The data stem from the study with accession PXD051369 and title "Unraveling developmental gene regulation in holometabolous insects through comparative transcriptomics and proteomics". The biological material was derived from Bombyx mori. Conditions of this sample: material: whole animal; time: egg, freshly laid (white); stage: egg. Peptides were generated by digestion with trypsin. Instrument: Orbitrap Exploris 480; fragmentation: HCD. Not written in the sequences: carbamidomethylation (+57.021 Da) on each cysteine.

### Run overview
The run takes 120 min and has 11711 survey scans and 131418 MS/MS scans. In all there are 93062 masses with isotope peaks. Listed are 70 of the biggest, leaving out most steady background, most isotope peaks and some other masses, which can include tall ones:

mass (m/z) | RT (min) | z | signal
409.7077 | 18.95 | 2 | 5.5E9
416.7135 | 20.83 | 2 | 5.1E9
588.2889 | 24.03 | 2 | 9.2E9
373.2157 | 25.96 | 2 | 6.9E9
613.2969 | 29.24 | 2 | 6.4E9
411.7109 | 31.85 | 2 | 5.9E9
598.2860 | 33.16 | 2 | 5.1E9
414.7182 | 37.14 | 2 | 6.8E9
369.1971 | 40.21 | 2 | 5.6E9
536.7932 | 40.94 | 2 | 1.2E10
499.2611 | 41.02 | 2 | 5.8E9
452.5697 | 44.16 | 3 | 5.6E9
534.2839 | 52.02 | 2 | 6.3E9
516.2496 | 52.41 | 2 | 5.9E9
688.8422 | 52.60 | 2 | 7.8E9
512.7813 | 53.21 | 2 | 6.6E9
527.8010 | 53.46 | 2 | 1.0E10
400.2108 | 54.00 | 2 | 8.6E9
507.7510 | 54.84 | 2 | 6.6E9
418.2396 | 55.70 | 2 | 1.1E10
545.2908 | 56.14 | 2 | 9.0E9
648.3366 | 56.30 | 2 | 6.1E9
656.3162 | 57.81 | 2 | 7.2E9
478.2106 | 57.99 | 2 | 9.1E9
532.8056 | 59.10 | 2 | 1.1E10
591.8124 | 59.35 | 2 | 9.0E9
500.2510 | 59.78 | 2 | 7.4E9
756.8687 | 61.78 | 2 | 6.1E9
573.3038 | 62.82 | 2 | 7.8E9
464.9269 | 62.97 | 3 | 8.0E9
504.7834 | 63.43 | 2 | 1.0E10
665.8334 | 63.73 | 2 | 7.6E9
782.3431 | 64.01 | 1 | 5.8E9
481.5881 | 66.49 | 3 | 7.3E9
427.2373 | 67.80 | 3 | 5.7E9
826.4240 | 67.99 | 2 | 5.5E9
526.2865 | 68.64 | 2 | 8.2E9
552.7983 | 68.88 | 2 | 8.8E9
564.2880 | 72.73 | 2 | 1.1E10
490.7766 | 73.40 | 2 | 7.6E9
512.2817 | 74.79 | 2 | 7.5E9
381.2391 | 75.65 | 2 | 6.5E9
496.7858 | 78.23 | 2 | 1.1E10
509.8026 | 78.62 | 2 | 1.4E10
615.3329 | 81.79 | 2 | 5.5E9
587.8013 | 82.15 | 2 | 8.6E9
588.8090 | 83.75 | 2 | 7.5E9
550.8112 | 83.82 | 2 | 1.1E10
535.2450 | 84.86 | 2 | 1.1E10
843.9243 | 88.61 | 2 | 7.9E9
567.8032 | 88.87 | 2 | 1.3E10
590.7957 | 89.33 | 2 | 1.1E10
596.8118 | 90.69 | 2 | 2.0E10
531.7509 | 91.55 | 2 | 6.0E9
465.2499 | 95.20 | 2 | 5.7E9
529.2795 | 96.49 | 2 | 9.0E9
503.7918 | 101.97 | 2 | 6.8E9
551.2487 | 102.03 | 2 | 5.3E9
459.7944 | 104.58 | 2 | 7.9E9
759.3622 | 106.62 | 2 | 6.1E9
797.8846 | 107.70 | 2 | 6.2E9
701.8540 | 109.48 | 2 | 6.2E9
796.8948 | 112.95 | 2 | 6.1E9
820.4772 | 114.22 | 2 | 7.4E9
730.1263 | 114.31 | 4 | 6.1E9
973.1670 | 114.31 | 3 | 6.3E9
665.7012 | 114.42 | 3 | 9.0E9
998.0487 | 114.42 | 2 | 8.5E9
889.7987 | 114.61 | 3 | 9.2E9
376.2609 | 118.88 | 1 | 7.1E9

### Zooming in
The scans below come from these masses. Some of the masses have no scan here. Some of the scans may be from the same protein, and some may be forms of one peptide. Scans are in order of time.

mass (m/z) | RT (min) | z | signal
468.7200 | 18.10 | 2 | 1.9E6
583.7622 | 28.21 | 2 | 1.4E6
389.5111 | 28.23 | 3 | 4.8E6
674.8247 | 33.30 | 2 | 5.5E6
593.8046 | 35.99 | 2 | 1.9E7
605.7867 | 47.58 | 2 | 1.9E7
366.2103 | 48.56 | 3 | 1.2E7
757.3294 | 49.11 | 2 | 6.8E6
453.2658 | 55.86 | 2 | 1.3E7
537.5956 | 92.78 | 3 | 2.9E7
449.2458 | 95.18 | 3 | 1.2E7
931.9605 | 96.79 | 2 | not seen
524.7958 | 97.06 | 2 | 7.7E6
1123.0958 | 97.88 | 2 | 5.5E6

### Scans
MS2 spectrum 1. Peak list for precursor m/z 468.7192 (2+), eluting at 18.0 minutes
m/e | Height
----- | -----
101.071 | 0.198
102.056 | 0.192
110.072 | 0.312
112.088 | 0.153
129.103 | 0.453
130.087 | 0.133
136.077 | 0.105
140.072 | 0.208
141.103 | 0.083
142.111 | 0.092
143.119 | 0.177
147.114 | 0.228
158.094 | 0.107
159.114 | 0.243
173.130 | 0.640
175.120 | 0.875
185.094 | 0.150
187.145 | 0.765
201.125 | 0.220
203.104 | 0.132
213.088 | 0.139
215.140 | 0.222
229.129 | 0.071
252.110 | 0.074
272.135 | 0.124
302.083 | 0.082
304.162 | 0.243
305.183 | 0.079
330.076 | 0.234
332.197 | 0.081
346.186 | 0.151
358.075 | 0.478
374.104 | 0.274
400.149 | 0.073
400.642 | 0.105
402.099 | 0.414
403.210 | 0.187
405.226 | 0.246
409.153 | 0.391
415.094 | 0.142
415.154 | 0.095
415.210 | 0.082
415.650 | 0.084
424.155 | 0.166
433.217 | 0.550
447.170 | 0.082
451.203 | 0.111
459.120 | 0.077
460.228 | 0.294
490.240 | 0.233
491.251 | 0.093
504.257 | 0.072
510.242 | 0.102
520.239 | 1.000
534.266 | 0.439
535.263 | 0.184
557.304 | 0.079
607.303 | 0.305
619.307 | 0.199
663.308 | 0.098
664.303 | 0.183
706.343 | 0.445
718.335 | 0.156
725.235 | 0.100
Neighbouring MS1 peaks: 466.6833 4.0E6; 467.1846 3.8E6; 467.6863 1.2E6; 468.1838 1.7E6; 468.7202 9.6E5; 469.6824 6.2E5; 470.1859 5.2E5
Proposed sequence: ETSVSEER
Match confidence: 0.98
From: Carboxyl/cholinesterase 5BL (Bmcce-5bl, D2KWC4)
Ions assigned:
* 520.239 = y4+
* 175.120 = y1+
* 706.343 = y6+
* 304.162 = y2+
* 619.307 = y5+
* 102.056 = a1+
* 112.088 = Imm-R-NH3
* 213.088 = b2-H2O+
* 203.104 = a2+
* 158.094 = y1-NH3+
* 252.110 = y4-NH3++

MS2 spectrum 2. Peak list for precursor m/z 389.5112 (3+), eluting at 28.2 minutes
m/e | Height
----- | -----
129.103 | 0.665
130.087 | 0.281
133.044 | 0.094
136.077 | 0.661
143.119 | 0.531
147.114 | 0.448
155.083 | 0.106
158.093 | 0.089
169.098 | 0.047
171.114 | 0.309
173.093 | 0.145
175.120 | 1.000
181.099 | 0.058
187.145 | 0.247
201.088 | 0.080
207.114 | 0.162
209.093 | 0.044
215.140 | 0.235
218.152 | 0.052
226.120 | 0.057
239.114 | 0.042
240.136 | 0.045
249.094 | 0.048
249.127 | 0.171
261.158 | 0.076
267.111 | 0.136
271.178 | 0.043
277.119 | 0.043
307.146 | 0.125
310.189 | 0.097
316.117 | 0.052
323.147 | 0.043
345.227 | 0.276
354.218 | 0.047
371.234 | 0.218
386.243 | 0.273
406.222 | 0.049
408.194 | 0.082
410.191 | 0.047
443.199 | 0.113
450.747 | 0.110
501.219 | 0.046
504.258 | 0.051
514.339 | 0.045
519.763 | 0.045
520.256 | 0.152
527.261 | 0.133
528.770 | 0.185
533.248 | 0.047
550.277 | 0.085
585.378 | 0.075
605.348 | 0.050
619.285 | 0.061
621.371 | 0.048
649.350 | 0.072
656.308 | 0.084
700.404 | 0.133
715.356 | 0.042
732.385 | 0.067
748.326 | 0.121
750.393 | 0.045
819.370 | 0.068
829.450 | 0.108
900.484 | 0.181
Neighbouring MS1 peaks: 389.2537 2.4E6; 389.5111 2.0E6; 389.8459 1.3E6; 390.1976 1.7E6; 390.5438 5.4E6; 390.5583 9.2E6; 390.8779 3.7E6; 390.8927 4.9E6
Proposed sequence: FEAYEHENK
Match confidence: 0.99
From: Vacuolar protein sorting-associated protein 29 (733048, A0A8R2HT71)
Ions assigned:
* 129.103 = y1-H2O+
* 136.077 = Imm-Y
* 147.114 = y1+
* 130.087 = y1-NH3+
* 249.127 = a2+
* 527.261 = y4+
* 656.308 = y5+
* 261.158 = y2+
* 819.370 = y6+
* 410.191 = y6++
* 501.219 = y8-H2O++
* 277.119 = b2+

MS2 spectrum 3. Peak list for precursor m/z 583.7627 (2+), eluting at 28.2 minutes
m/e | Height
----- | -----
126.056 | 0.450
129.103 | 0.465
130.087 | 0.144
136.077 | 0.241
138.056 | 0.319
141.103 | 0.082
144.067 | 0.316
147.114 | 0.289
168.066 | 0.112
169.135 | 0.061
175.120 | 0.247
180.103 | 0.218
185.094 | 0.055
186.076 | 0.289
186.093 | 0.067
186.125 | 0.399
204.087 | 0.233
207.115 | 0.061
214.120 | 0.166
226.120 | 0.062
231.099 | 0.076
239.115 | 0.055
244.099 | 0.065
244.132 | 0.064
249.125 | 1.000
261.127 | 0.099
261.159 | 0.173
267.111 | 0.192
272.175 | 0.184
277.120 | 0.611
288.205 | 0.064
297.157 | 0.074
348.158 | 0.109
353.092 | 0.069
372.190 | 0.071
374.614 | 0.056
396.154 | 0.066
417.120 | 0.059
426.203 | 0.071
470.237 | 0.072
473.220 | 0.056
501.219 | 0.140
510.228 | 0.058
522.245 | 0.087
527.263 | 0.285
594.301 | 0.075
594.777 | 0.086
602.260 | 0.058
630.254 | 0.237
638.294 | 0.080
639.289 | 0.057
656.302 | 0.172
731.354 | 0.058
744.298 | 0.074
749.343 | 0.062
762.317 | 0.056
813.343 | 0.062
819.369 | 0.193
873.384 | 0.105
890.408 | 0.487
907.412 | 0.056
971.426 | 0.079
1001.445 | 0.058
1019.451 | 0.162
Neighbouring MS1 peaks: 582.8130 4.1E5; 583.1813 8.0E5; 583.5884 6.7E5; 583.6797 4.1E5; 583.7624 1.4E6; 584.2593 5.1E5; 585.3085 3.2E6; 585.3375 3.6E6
Same neutral mass as scan 2, in a different charge state and at about the same time. The peaks in common include scan 2's b2+, y1+, y2+, y4+, y5+ and y6+.
Proposed sequence: FEAYEHENK
Match confidence: 0.99
From: Vacuolar protein sorting-associated protein 29 (733048, A0A8R2HT71)
Ions assigned:
* 249.125 = a2+
* 277.120 = b2+
* 890.408 = y7+
* 129.103 = y1-H2O+
* 147.114 = y1+
* 527.263 = y4+
* 136.077 = Imm-Y
* 819.369 = y6+
* 267.111 = internal-EH
* 261.159 = y2+
* 656.302 = y5+
* 1019.451 = y8+
* 130.087 = y1-NH3+
* 501.219 = y8-H2O++
* 348.158 = b3+
* 873.384 = y7-NH3+
* 638.294 = y5-H2O+
* 372.190 = y3-H2O+
* 396.154 = internal-EHE
* 244.132 = y2-NH3+
* 510.228 = y8++
* 1001.445 = y8-H2O+
* 239.115 = internal-EH-CO

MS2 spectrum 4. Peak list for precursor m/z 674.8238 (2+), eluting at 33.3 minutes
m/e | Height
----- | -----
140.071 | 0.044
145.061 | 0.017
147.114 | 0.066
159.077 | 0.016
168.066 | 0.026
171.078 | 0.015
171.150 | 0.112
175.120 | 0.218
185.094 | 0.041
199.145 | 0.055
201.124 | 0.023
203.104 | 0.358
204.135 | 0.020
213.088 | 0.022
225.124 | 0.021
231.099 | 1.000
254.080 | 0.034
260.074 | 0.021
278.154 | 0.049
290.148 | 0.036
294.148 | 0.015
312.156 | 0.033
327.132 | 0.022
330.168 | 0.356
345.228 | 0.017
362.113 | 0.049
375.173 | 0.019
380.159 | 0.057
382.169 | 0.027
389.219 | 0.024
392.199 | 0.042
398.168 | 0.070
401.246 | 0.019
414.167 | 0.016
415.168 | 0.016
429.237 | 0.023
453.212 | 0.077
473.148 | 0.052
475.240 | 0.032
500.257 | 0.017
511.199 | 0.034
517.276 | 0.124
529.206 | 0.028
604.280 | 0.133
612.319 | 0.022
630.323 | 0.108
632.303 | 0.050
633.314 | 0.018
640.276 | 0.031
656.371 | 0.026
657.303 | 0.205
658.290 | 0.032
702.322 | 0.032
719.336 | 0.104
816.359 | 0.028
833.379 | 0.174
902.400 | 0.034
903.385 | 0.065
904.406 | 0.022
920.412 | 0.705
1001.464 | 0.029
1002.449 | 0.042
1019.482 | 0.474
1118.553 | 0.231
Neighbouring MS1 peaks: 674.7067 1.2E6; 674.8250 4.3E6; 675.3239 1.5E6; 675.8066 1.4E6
Proposed sequence: TEVVSNSDQVDR
Match confidence: 0.99
From: Carboxyl/cholinesterase 5BL (Bmcce-5bl, D2KWC4)
Ions assigned:
* 231.099 = b2+
* 920.412 = y8+
* 1019.482 = y9+
* 203.104 = a2+
* 330.168 = b3+
* 1118.553 = y10+
* 175.120 = y1+
* 833.379 = y7+
* 517.276 = y4+
* 171.150 = internal-VV-CO
* 719.336 = y6+
* 903.385 = y8-NH3+
* 199.145 = internal-VV
* 632.303 = y5+
* 1002.449 = y9-NH3+
* 290.148 = y2+
* 902.400 = y8-H2O+
* 312.156 = b3-H2O+
* 1001.464 = y9-H2O+
* 816.359 = y7-NH3+
* 389.219 = y3+
* 429.237 = b4+
* 213.088 = b2-H2O+

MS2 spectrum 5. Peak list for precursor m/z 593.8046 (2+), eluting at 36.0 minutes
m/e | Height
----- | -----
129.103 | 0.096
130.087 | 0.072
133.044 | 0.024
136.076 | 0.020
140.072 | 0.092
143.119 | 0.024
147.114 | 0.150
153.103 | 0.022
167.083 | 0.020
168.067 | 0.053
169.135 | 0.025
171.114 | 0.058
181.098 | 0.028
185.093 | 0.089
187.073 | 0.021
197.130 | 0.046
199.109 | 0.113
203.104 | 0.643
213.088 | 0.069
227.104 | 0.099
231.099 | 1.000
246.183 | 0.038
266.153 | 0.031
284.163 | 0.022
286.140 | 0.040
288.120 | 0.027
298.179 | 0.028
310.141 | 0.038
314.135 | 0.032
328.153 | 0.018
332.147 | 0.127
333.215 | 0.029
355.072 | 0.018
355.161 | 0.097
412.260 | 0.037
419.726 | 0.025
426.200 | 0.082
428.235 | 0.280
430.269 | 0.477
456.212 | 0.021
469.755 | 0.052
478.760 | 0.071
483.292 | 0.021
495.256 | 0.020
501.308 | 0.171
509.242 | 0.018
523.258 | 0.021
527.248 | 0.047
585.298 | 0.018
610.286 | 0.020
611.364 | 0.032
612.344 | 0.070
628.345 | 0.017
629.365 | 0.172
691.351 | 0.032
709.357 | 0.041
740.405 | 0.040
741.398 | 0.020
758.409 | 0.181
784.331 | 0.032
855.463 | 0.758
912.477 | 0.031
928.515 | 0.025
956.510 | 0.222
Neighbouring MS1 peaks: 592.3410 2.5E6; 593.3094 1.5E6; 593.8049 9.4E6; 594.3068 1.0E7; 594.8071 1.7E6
Proposed sequence: TETPEQAPSVK
Match confidence: 0.99
From: Carboxyl/cholinesterase 5BL (Bmcce-5bl, D2KWC4)
Ions assigned:
* 231.099 = b2+
* 855.463 = y8+
* 203.104 = a2+
* 430.269 = y4+
* 428.235 = y8++
* 956.510 = y9+
* 758.409 = y7+
* 629.365 = y6+
* 501.308 = y5+
* 147.114 = y1+
* 332.147 = b3+
* 199.109 = internal-TP
* 227.104 = internal-PE
* 355.161 = internal-PEQ
* 129.103 = y1-H2O+
* 185.093 = internal-PS
* 426.200 = internal-PEQA
* 130.087 = y1-NH3+
* 478.760 = y9++
* 612.344 = y6-NH3+
* 213.088 = b2-H2O+
* 171.114 = internal-TP-CO
* 469.755 = y9-H2O++
* 740.405 = y7-H2O+
* 246.183 = y2+
* 310.141 = internal-ETP-H2O
* 412.260 = y4-H2O+
* 314.135 = b3-H2O+
* 266.153 = internal-PSV-H2O
* 333.215 = y3+
* 181.098 = internal-TP-H2O
* 419.726 = y8-NH3++
* 284.163 = internal-PSV
* 523.258 = internal-PEQAP
* 456.212 = internal-TPEQ
* 483.292 = y5-H2O+
* 167.083 = internal-PS-H2O
* 610.286 = internal-PEQAPS
* 328.153 = internal-ETP

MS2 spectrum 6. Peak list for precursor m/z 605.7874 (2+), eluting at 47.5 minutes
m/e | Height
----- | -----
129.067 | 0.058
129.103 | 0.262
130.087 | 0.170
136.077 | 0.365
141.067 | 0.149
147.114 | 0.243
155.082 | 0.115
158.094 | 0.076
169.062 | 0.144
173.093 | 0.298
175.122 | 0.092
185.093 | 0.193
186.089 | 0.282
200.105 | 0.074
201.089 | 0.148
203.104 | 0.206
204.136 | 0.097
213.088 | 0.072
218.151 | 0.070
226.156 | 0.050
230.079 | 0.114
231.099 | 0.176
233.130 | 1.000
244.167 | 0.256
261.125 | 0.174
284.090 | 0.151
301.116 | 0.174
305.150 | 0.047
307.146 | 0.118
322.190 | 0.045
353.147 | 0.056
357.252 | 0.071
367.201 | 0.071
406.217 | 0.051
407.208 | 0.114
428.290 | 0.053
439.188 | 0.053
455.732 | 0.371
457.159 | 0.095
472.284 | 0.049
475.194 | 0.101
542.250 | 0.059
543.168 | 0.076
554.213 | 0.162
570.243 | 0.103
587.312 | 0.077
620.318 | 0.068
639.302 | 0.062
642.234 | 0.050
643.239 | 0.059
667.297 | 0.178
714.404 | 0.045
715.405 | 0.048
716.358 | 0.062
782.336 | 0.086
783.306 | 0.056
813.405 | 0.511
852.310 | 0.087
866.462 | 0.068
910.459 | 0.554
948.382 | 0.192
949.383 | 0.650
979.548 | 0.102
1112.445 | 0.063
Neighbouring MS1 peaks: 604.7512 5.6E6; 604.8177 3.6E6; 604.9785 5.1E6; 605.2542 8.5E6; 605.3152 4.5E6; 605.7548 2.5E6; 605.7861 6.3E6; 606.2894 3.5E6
Proposed sequence: ANDPPEDDLPK
Match confidence: 0.99
From: Carboxyl/cholinesterase 5BL (Bmcce-5bl, D2KWC4)
Ions assigned:
* 910.459 = y8+
* 813.405 = y7+
* 455.732 = y8++
* 186.089 = b2+
* 129.103 = y1-H2O+
* 244.167 = y2+
* 147.114 = y1+
* 667.297 = internal-PPEDDL
* 301.116 = b3+
* 130.087 = y1-NH3+
* 554.213 = internal-PPEDD
* 284.090 = b3-NH3+
* 169.062 = b2-NH3+
* 407.208 = y7++
* 570.243 = internal-PEDDL
* 457.159 = internal-PEDD
* 587.312 = y5+
* 158.094 = a2+
* 357.252 = y3+
* 716.358 = y6+
* 439.188 = internal-DPPE
* 226.156 = y2-H2O+
* 472.284 = y4+

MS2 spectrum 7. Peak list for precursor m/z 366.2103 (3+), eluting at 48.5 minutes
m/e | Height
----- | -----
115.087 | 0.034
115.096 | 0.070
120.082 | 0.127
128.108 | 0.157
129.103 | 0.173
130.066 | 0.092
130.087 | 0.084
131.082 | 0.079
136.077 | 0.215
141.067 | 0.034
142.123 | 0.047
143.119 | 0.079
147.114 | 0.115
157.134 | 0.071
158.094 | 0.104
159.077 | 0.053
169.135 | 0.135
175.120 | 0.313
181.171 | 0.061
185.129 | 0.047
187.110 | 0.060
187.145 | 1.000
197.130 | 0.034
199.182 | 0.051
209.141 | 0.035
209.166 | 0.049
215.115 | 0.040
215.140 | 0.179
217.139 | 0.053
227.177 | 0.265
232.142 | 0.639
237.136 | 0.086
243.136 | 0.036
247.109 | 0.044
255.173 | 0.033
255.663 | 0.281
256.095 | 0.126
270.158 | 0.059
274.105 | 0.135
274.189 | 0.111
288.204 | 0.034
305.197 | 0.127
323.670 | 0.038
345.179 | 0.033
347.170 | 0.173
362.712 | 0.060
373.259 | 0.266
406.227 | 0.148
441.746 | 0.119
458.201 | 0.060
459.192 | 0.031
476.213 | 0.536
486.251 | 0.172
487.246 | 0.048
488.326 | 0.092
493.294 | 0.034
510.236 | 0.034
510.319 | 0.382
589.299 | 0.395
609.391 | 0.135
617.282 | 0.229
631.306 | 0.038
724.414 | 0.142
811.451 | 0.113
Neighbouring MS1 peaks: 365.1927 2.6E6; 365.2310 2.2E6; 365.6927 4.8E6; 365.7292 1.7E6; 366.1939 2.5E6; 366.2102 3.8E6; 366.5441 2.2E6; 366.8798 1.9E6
Proposed sequence: TLASDVHVVR
Match confidence: 0.99
From: Vacuolar protein sorting-associated protein 29 (733048, A0A8R2HT71)
Ions assigned:
* 187.145 = a2+
* 510.319 = y4+
* 175.120 = y1+
* 255.663 = y4++
* 373.259 = y3+
* 215.140 = b2+
* 406.227 = y7++
* 724.414 = y6+
* 609.391 = y5+
* 274.105 = internal-ASD
* 305.197 = y5++
* 256.095 = internal-ASD-H2O
* 441.746 = y8++
* 811.451 = y7+
* 274.189 = y2+
* 158.094 = y1-NH3+
* 237.136 = internal-VH
* 131.082 = internal-AS-CO
* 157.134 = internal-LA-CO
* 362.712 = y6++
* 159.077 = internal-AS
* 185.129 = internal-LA
* 209.141 = internal-VH-CO
* 141.067 = internal-AS-H2O
* 493.294 = y4-NH3+
* 197.130 = b2-H2O+

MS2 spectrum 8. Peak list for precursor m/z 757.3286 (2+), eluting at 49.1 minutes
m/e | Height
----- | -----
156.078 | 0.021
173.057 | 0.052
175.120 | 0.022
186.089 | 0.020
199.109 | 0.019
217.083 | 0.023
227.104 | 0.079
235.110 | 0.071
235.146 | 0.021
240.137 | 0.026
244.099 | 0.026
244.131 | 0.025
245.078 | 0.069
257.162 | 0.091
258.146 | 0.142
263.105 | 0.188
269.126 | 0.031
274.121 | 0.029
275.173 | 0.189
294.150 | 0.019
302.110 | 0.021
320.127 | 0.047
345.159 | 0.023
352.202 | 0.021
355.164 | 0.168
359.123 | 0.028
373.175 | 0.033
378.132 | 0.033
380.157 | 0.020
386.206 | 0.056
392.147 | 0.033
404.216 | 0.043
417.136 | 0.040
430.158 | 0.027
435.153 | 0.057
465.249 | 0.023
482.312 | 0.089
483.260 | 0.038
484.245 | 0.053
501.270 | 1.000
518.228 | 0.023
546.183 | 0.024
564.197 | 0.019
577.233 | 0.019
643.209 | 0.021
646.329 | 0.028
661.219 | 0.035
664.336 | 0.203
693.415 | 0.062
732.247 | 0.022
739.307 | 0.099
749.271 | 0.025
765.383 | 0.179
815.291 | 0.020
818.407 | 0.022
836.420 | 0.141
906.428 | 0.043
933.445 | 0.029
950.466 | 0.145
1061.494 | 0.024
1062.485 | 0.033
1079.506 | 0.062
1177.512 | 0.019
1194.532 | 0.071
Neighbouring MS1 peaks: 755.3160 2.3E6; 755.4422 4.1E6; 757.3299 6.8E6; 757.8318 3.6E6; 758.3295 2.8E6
Proposed sequence: GDFDENATYPEQK
Match confidence: 0.99
From: Vacuolar protein sorting-associated protein 29 (733048, A0A8R2HT71)
Ions assigned:
* 501.270 = y4+
* 664.336 = y5+
* 275.173 = y2+
* 263.105 = internal-DF
* 765.383 = y6+
* 355.164 = internal-PEQ
* 950.466 = y8+
* 258.146 = y2-NH3+
* 836.420 = y7+
* 257.162 = y2-H2O+
* 227.104 = internal-PE
* 235.110 = internal-DF-CO
* 1194.532 = y10+
* 245.078 = internal-DE
* 1079.506 = y9+
* 435.153 = b4+
* 386.206 = y3-H2O+
* 484.245 = y4-NH3+
* 173.057 = b2+
* 320.127 = b3+
* 404.216 = y3+
* 483.260 = y4-H2O+
* 661.219 = b6-NH3+
* 1062.485 = y9-NH3+
* 392.147 = internal-FDE
* 378.132 = internal-DFD
* 933.445 = y8-NH3+
* 359.123 = internal-DEN
* 646.329 = y5-H2O+
* 430.158 = internal-DENA
* 749.271 = b7+
* 1061.494 = y9-H2O+
* 546.183 = b5-H2O+
* 518.228 = internal-YPEQ
* 217.083 = internal-DE-CO
* 818.407 = y7-H2O+
* 732.247 = b7-NH3+
* 186.089 = internal-NA
* 1177.512 = y10-NH3+
* 564.197 = b5+
* 199.109 = internal-PE-CO

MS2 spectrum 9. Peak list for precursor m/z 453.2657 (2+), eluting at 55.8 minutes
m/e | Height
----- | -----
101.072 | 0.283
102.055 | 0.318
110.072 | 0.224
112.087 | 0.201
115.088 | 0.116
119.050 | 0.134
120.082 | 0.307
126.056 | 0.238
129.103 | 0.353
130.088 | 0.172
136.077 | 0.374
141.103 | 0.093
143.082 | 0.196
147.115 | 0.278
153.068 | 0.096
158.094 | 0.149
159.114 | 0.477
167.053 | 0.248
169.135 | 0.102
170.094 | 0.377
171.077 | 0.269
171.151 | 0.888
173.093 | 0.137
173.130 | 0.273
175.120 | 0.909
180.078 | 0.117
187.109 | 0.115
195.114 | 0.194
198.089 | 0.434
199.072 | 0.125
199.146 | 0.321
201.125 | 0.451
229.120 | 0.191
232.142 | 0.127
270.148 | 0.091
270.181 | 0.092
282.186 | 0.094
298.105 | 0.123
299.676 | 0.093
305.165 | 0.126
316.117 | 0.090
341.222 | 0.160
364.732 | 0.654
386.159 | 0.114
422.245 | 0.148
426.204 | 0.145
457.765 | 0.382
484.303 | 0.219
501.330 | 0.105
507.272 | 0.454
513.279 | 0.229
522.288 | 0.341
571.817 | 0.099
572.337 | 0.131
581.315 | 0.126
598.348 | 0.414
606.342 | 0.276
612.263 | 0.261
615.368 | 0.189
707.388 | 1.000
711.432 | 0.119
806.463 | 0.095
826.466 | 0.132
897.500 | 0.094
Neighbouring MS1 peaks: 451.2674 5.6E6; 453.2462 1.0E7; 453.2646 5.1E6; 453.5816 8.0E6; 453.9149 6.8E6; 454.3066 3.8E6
Proposed sequence: VVTVGQFR
Match confidence: 0.99
From: Vacuolar protein sorting-associated protein 29 (733048, A0A8R2HT71)
Ions assigned:
* 707.388 = y6+
* 175.120 = y1+
* 171.151 = a2+
* 507.272 = y4+
* 199.146 = b2+
* 120.082 = Imm-F
* 101.072 = Imm-Q
* 606.342 = y5+
* 112.087 = Imm-R-NH3
* 158.094 = y1-NH3+
* 305.165 = y2-NH3+
* 806.463 = y7+
* 282.186 = b3-H2O+

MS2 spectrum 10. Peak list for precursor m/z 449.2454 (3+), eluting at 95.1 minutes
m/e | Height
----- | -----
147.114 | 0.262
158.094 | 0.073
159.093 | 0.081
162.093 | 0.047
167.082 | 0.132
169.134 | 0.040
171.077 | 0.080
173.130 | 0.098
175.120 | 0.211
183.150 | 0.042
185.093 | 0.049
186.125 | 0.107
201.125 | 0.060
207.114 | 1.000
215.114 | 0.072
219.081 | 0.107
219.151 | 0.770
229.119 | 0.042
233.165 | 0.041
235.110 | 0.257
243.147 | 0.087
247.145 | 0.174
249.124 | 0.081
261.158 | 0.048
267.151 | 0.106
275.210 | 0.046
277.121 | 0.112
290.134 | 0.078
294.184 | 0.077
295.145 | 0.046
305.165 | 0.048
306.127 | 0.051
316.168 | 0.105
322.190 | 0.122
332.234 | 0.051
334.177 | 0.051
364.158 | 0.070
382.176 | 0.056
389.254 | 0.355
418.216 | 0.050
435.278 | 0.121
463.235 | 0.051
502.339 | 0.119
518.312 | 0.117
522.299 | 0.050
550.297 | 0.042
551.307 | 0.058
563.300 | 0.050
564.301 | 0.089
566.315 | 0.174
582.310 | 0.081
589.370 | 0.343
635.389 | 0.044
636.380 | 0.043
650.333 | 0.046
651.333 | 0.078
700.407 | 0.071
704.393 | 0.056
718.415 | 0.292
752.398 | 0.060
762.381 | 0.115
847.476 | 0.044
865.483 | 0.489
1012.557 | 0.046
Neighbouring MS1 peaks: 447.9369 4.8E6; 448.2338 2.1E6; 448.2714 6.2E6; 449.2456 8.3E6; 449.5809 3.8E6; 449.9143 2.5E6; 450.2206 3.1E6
Proposed sequence: FVSFFESLGGKK
Match confidence: 0.99
From: Carboxyl/cholinesterase 5BL (Bmcce-5bl, D2KWC4)
Ions assigned:
* 207.114 = internal-SF-CO
* 219.151 = a2+
* 865.483 = y8+
* 389.254 = y4+
* 589.370 = y6+
* 718.415 = y7+
* 147.114 = y1+
* 235.110 = internal-SF
* 247.145 = b2+
* 502.339 = y5+
* 277.121 = internal-FE
* 186.125 = internal-GK
* 267.151 = internal-FF-CO
* 316.168 = b3-H2O+
* 173.130 = internal-SL-CO
* 243.147 = internal-GGK
* 249.124 = internal-FE-CO
* 700.407 = y7-H2O+
* 201.125 = internal-SL
* 382.176 = internal-SFF
* 332.234 = y3+
* 334.177 = b3+
* 463.235 = b4-H2O+
* 295.145 = internal-FF
* 275.210 = y2+
* 1012.557 = y9+
* 847.476 = y8-H2O+
* 550.297 = y10++

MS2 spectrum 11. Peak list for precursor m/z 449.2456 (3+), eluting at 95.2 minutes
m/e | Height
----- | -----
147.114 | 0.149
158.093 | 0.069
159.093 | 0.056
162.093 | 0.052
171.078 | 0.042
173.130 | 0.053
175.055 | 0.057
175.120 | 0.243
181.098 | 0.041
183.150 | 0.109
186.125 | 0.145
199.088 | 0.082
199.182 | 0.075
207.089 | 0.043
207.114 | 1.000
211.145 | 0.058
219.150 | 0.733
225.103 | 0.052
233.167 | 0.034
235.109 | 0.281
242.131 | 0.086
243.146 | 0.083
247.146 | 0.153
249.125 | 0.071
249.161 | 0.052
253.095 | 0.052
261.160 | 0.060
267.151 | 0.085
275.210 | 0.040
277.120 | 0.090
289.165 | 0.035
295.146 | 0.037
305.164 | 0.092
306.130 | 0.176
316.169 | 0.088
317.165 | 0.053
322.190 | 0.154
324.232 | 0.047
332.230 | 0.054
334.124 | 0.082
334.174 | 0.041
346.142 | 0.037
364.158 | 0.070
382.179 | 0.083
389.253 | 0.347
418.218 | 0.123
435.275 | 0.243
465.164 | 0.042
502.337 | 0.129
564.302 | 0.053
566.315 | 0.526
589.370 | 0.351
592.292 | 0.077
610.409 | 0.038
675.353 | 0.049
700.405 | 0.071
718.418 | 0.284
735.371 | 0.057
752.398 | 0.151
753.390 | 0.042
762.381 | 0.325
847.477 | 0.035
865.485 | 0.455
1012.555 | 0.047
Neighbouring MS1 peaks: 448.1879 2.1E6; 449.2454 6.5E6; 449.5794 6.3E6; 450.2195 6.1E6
The same precursor as scan 10 and at about the same time. Recurring here: that scan's y2+, y3+, y4+, y5+, y6+, y7+, y8+ and y9+.
Proposed sequence: FVSFFESLGGKK
Match confidence: 0.99
From: Carboxyl/cholinesterase 5BL (Bmcce-5bl, D2KWC4)
Ions assigned:
* 219.150 = a2+
* 865.485 = y8+
* 589.370 = y6+
* 389.253 = y4+
* 718.418 = y7+
* 247.146 = b2+
* 147.114 = y1+
* 502.337 = y5+
* 316.169 = b3-H2O+
* 382.179 = internal-SFF
* 243.146 = internal-GGK
* 700.405 = y7-H2O+
* 332.230 = y3+
* 1012.555 = y9+
* 334.174 = b3+
* 275.210 = y2+
* 847.477 = y8-H2O+

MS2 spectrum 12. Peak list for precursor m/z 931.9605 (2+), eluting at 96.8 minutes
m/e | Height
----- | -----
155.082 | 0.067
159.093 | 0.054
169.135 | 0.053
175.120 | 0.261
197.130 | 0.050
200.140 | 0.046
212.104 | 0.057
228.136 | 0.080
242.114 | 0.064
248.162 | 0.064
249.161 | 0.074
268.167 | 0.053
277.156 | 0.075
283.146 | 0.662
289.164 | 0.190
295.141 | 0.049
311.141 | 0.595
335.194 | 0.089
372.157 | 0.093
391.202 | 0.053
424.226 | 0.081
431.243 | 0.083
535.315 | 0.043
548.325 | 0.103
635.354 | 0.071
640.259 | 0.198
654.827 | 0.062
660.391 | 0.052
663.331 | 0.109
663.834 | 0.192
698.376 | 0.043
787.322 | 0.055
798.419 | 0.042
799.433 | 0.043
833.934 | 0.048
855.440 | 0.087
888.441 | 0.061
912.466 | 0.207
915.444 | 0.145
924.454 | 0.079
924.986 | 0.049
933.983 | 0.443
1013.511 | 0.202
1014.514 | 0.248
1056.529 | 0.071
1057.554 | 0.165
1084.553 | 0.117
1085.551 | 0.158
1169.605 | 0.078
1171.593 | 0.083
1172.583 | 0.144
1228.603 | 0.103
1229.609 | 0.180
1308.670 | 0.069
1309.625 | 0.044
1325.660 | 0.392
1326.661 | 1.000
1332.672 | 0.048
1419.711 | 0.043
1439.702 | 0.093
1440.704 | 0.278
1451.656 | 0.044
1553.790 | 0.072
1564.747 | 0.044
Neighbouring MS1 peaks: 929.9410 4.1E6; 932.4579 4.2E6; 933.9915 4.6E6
Proposed sequence: FYINPGSATGGYSPLYR
Match confidence: 0.99
From: Vacuolar protein sorting-associated protein 29 (733048, A0A8R2HT71)
Ions assigned:
* 283.146 = a2+
* 311.141 = b2+
* 1325.660 = y13+
* 175.120 = y1+
* 1014.514 = y9+ M+1
* 912.466 = y8+
* 1013.511 = y9+
* 1085.551 = y10+ M+1
* 1084.553 = y10+
* 663.331 = y13++
* 548.325 = y4+
* 1228.603 = y12+
* 1439.702 = y14+
* 855.440 = y7+
* 1171.593 = y11+
* 424.226 = b3+
* 635.354 = y5+
* 242.114 = internal-PGS
* 654.827 = y13-NH3++
* 391.202 = internal-YIN
* 798.419 = y6+

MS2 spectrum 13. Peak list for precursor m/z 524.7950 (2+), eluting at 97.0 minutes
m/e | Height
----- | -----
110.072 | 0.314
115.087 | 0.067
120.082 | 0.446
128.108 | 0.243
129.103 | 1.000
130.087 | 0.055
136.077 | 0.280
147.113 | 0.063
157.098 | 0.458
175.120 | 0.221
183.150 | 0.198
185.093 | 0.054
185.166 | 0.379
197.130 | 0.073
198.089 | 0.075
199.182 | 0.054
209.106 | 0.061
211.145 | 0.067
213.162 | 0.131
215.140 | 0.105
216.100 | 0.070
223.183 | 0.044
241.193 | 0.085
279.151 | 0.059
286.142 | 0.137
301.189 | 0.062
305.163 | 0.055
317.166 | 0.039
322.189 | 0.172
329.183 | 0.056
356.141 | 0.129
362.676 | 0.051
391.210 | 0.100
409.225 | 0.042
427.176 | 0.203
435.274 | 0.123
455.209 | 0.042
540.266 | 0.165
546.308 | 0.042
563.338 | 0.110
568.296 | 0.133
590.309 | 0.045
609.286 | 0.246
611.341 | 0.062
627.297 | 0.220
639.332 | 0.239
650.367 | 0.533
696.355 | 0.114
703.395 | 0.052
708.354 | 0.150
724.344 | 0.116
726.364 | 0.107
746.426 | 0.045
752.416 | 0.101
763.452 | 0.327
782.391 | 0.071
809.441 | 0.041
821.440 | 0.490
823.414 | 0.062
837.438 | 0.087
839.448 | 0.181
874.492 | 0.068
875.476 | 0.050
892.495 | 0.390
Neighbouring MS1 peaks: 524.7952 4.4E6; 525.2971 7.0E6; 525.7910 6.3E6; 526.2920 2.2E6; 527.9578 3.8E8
Proposed sequence: GVELSQLFR
Match confidence: 0.99
From: AP-1 complex subunit gamma (A0A8R2R069)
Ions assigned:
* 129.103 = a2+
* 650.367 = y5+
* 157.098 = b2+
* 120.082 = Imm-F
* 892.495 = y7+
* 763.452 = y6+
* 175.120 = y1+
* 322.189 = y2+
* 286.142 = b3+
* 435.274 = y3+
* 563.338 = y4+
* 198.089 = internal-SQ-H2O
* 216.100 = internal-SQ
* 874.492 = y7-H2O+
* 329.183 = internal-LSQ
* 305.163 = y2-NH3+
* 875.476 = y7-NH3+
* 746.426 = y6-NH3+
* 546.308 = y4-NH3+

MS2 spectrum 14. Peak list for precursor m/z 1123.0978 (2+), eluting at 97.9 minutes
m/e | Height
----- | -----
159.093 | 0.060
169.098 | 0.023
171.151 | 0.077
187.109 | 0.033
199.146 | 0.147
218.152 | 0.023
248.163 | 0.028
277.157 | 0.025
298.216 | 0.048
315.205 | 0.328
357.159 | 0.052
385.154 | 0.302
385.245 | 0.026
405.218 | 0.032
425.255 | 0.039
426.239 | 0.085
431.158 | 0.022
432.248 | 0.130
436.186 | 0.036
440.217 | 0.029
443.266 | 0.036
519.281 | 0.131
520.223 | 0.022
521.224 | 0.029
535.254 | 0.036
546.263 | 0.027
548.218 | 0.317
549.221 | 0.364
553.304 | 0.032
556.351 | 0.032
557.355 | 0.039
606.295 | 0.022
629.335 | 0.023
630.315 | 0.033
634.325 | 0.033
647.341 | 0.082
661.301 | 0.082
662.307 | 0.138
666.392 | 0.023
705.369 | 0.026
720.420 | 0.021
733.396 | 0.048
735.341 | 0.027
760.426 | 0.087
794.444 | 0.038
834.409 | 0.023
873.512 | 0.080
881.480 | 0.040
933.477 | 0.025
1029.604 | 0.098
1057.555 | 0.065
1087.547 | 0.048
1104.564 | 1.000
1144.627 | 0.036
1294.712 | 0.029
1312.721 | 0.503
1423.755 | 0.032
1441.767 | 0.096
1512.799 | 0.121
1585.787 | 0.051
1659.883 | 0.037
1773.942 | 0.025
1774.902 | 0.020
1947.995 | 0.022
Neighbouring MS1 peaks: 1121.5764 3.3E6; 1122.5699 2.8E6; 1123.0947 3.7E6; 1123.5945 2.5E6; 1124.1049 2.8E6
Proposed sequence: VVVSSNFAEPADGVLLQSPSTK
Match confidence: 0.99
From: Methylosome subunit pICln (101742580, A0A8R2AKJ5)
Ions assigned:
* 1312.721 = y13+
* 199.146 = b2+
* 519.281 = y5+
* 432.248 = y4+
* 1512.799 = y15+
* 1029.604 = y10+
* 1441.767 = y14+
* 760.426 = y7+
* 426.239 = internal-LQSP
* 647.341 = y6+
* 873.512 = y8+
* 171.151 = a2+
* 298.216 = b3+
* 733.396 = b7+
* 1659.883 = y16+
* 1144.627 = y11+
* 436.186 = internal-SSNF
* 630.315 = y6-NH3+
* 1423.755 = y14-H2O+
* 553.304 = internal-PADGVL
* 440.217 = internal-PADGV
* 1294.712 = y13-H2O+
* 248.163 = y2+
* 385.245 = b4+
* 933.477 = b9+
* 629.335 = y6-H2O+
* 1947.995 = y19+

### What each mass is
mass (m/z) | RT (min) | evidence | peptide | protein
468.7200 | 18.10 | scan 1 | ETSVSEER | Bmcce-5bl
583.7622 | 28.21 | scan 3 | FEAYEHENK | Vacuolar protein sorting-associated protein 29 (A0A8R2HT71)
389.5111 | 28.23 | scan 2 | FEAYEHENK | Vacuolar protein sorting-associated protein 29 (A0A8R2HT71)
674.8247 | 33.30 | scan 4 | TEVVSNSDQVDR | Bmcce-5bl
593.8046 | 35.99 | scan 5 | TETPEQAPSVK | Bmcce-5bl
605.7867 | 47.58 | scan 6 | ANDPPEDDLPK | Bmcce-5bl
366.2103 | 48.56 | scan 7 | TLASDVHVVR | Vacuolar protein sorting-associated protein 29 (A0A8R2HT71)
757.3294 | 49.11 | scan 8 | GDFDENATYPEQK | Vacuolar protein sorting-associated protein 29 (A0A8R2HT71)
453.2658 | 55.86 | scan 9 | VVTVGQFR | Vacuolar protein sorting-associated protein 29 (A0A8R2HT71)
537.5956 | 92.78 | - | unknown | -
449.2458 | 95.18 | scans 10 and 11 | FVSFFESLGGKK | Bmcce-5bl
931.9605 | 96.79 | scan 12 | FYINPGSATGGYSPLYR | Vacuolar protein sorting-associated protein 29 (A0A8R2HT71)
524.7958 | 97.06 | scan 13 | GVELSQLFR | AP-1 complex subunit gamma (A0A8R2R069)
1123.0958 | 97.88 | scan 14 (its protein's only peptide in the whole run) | VVVSSNFAEPADGVLLQSPSTK | Methylosome subunit pICln (A0A8R2AKJ5) (rests on one peptide)

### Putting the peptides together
- Scans 1, 4, 5, 6, 10 and 11: 5 peptides of Carboxyl/cholinesterase 5BL (Bmcce-5bl, D2KWC4). These scans cover residues 616-635, 663-673, 728-738 and 745-756 of its 756 residues.
- Scans 2, 3, 7, 8, 9 and 12: 5 peptides of Vacuolar protein sorting-associated protein 29 (733048, A0A8R2HT71). These scans cover residues 51-81 and 119-144 of its 182 residues.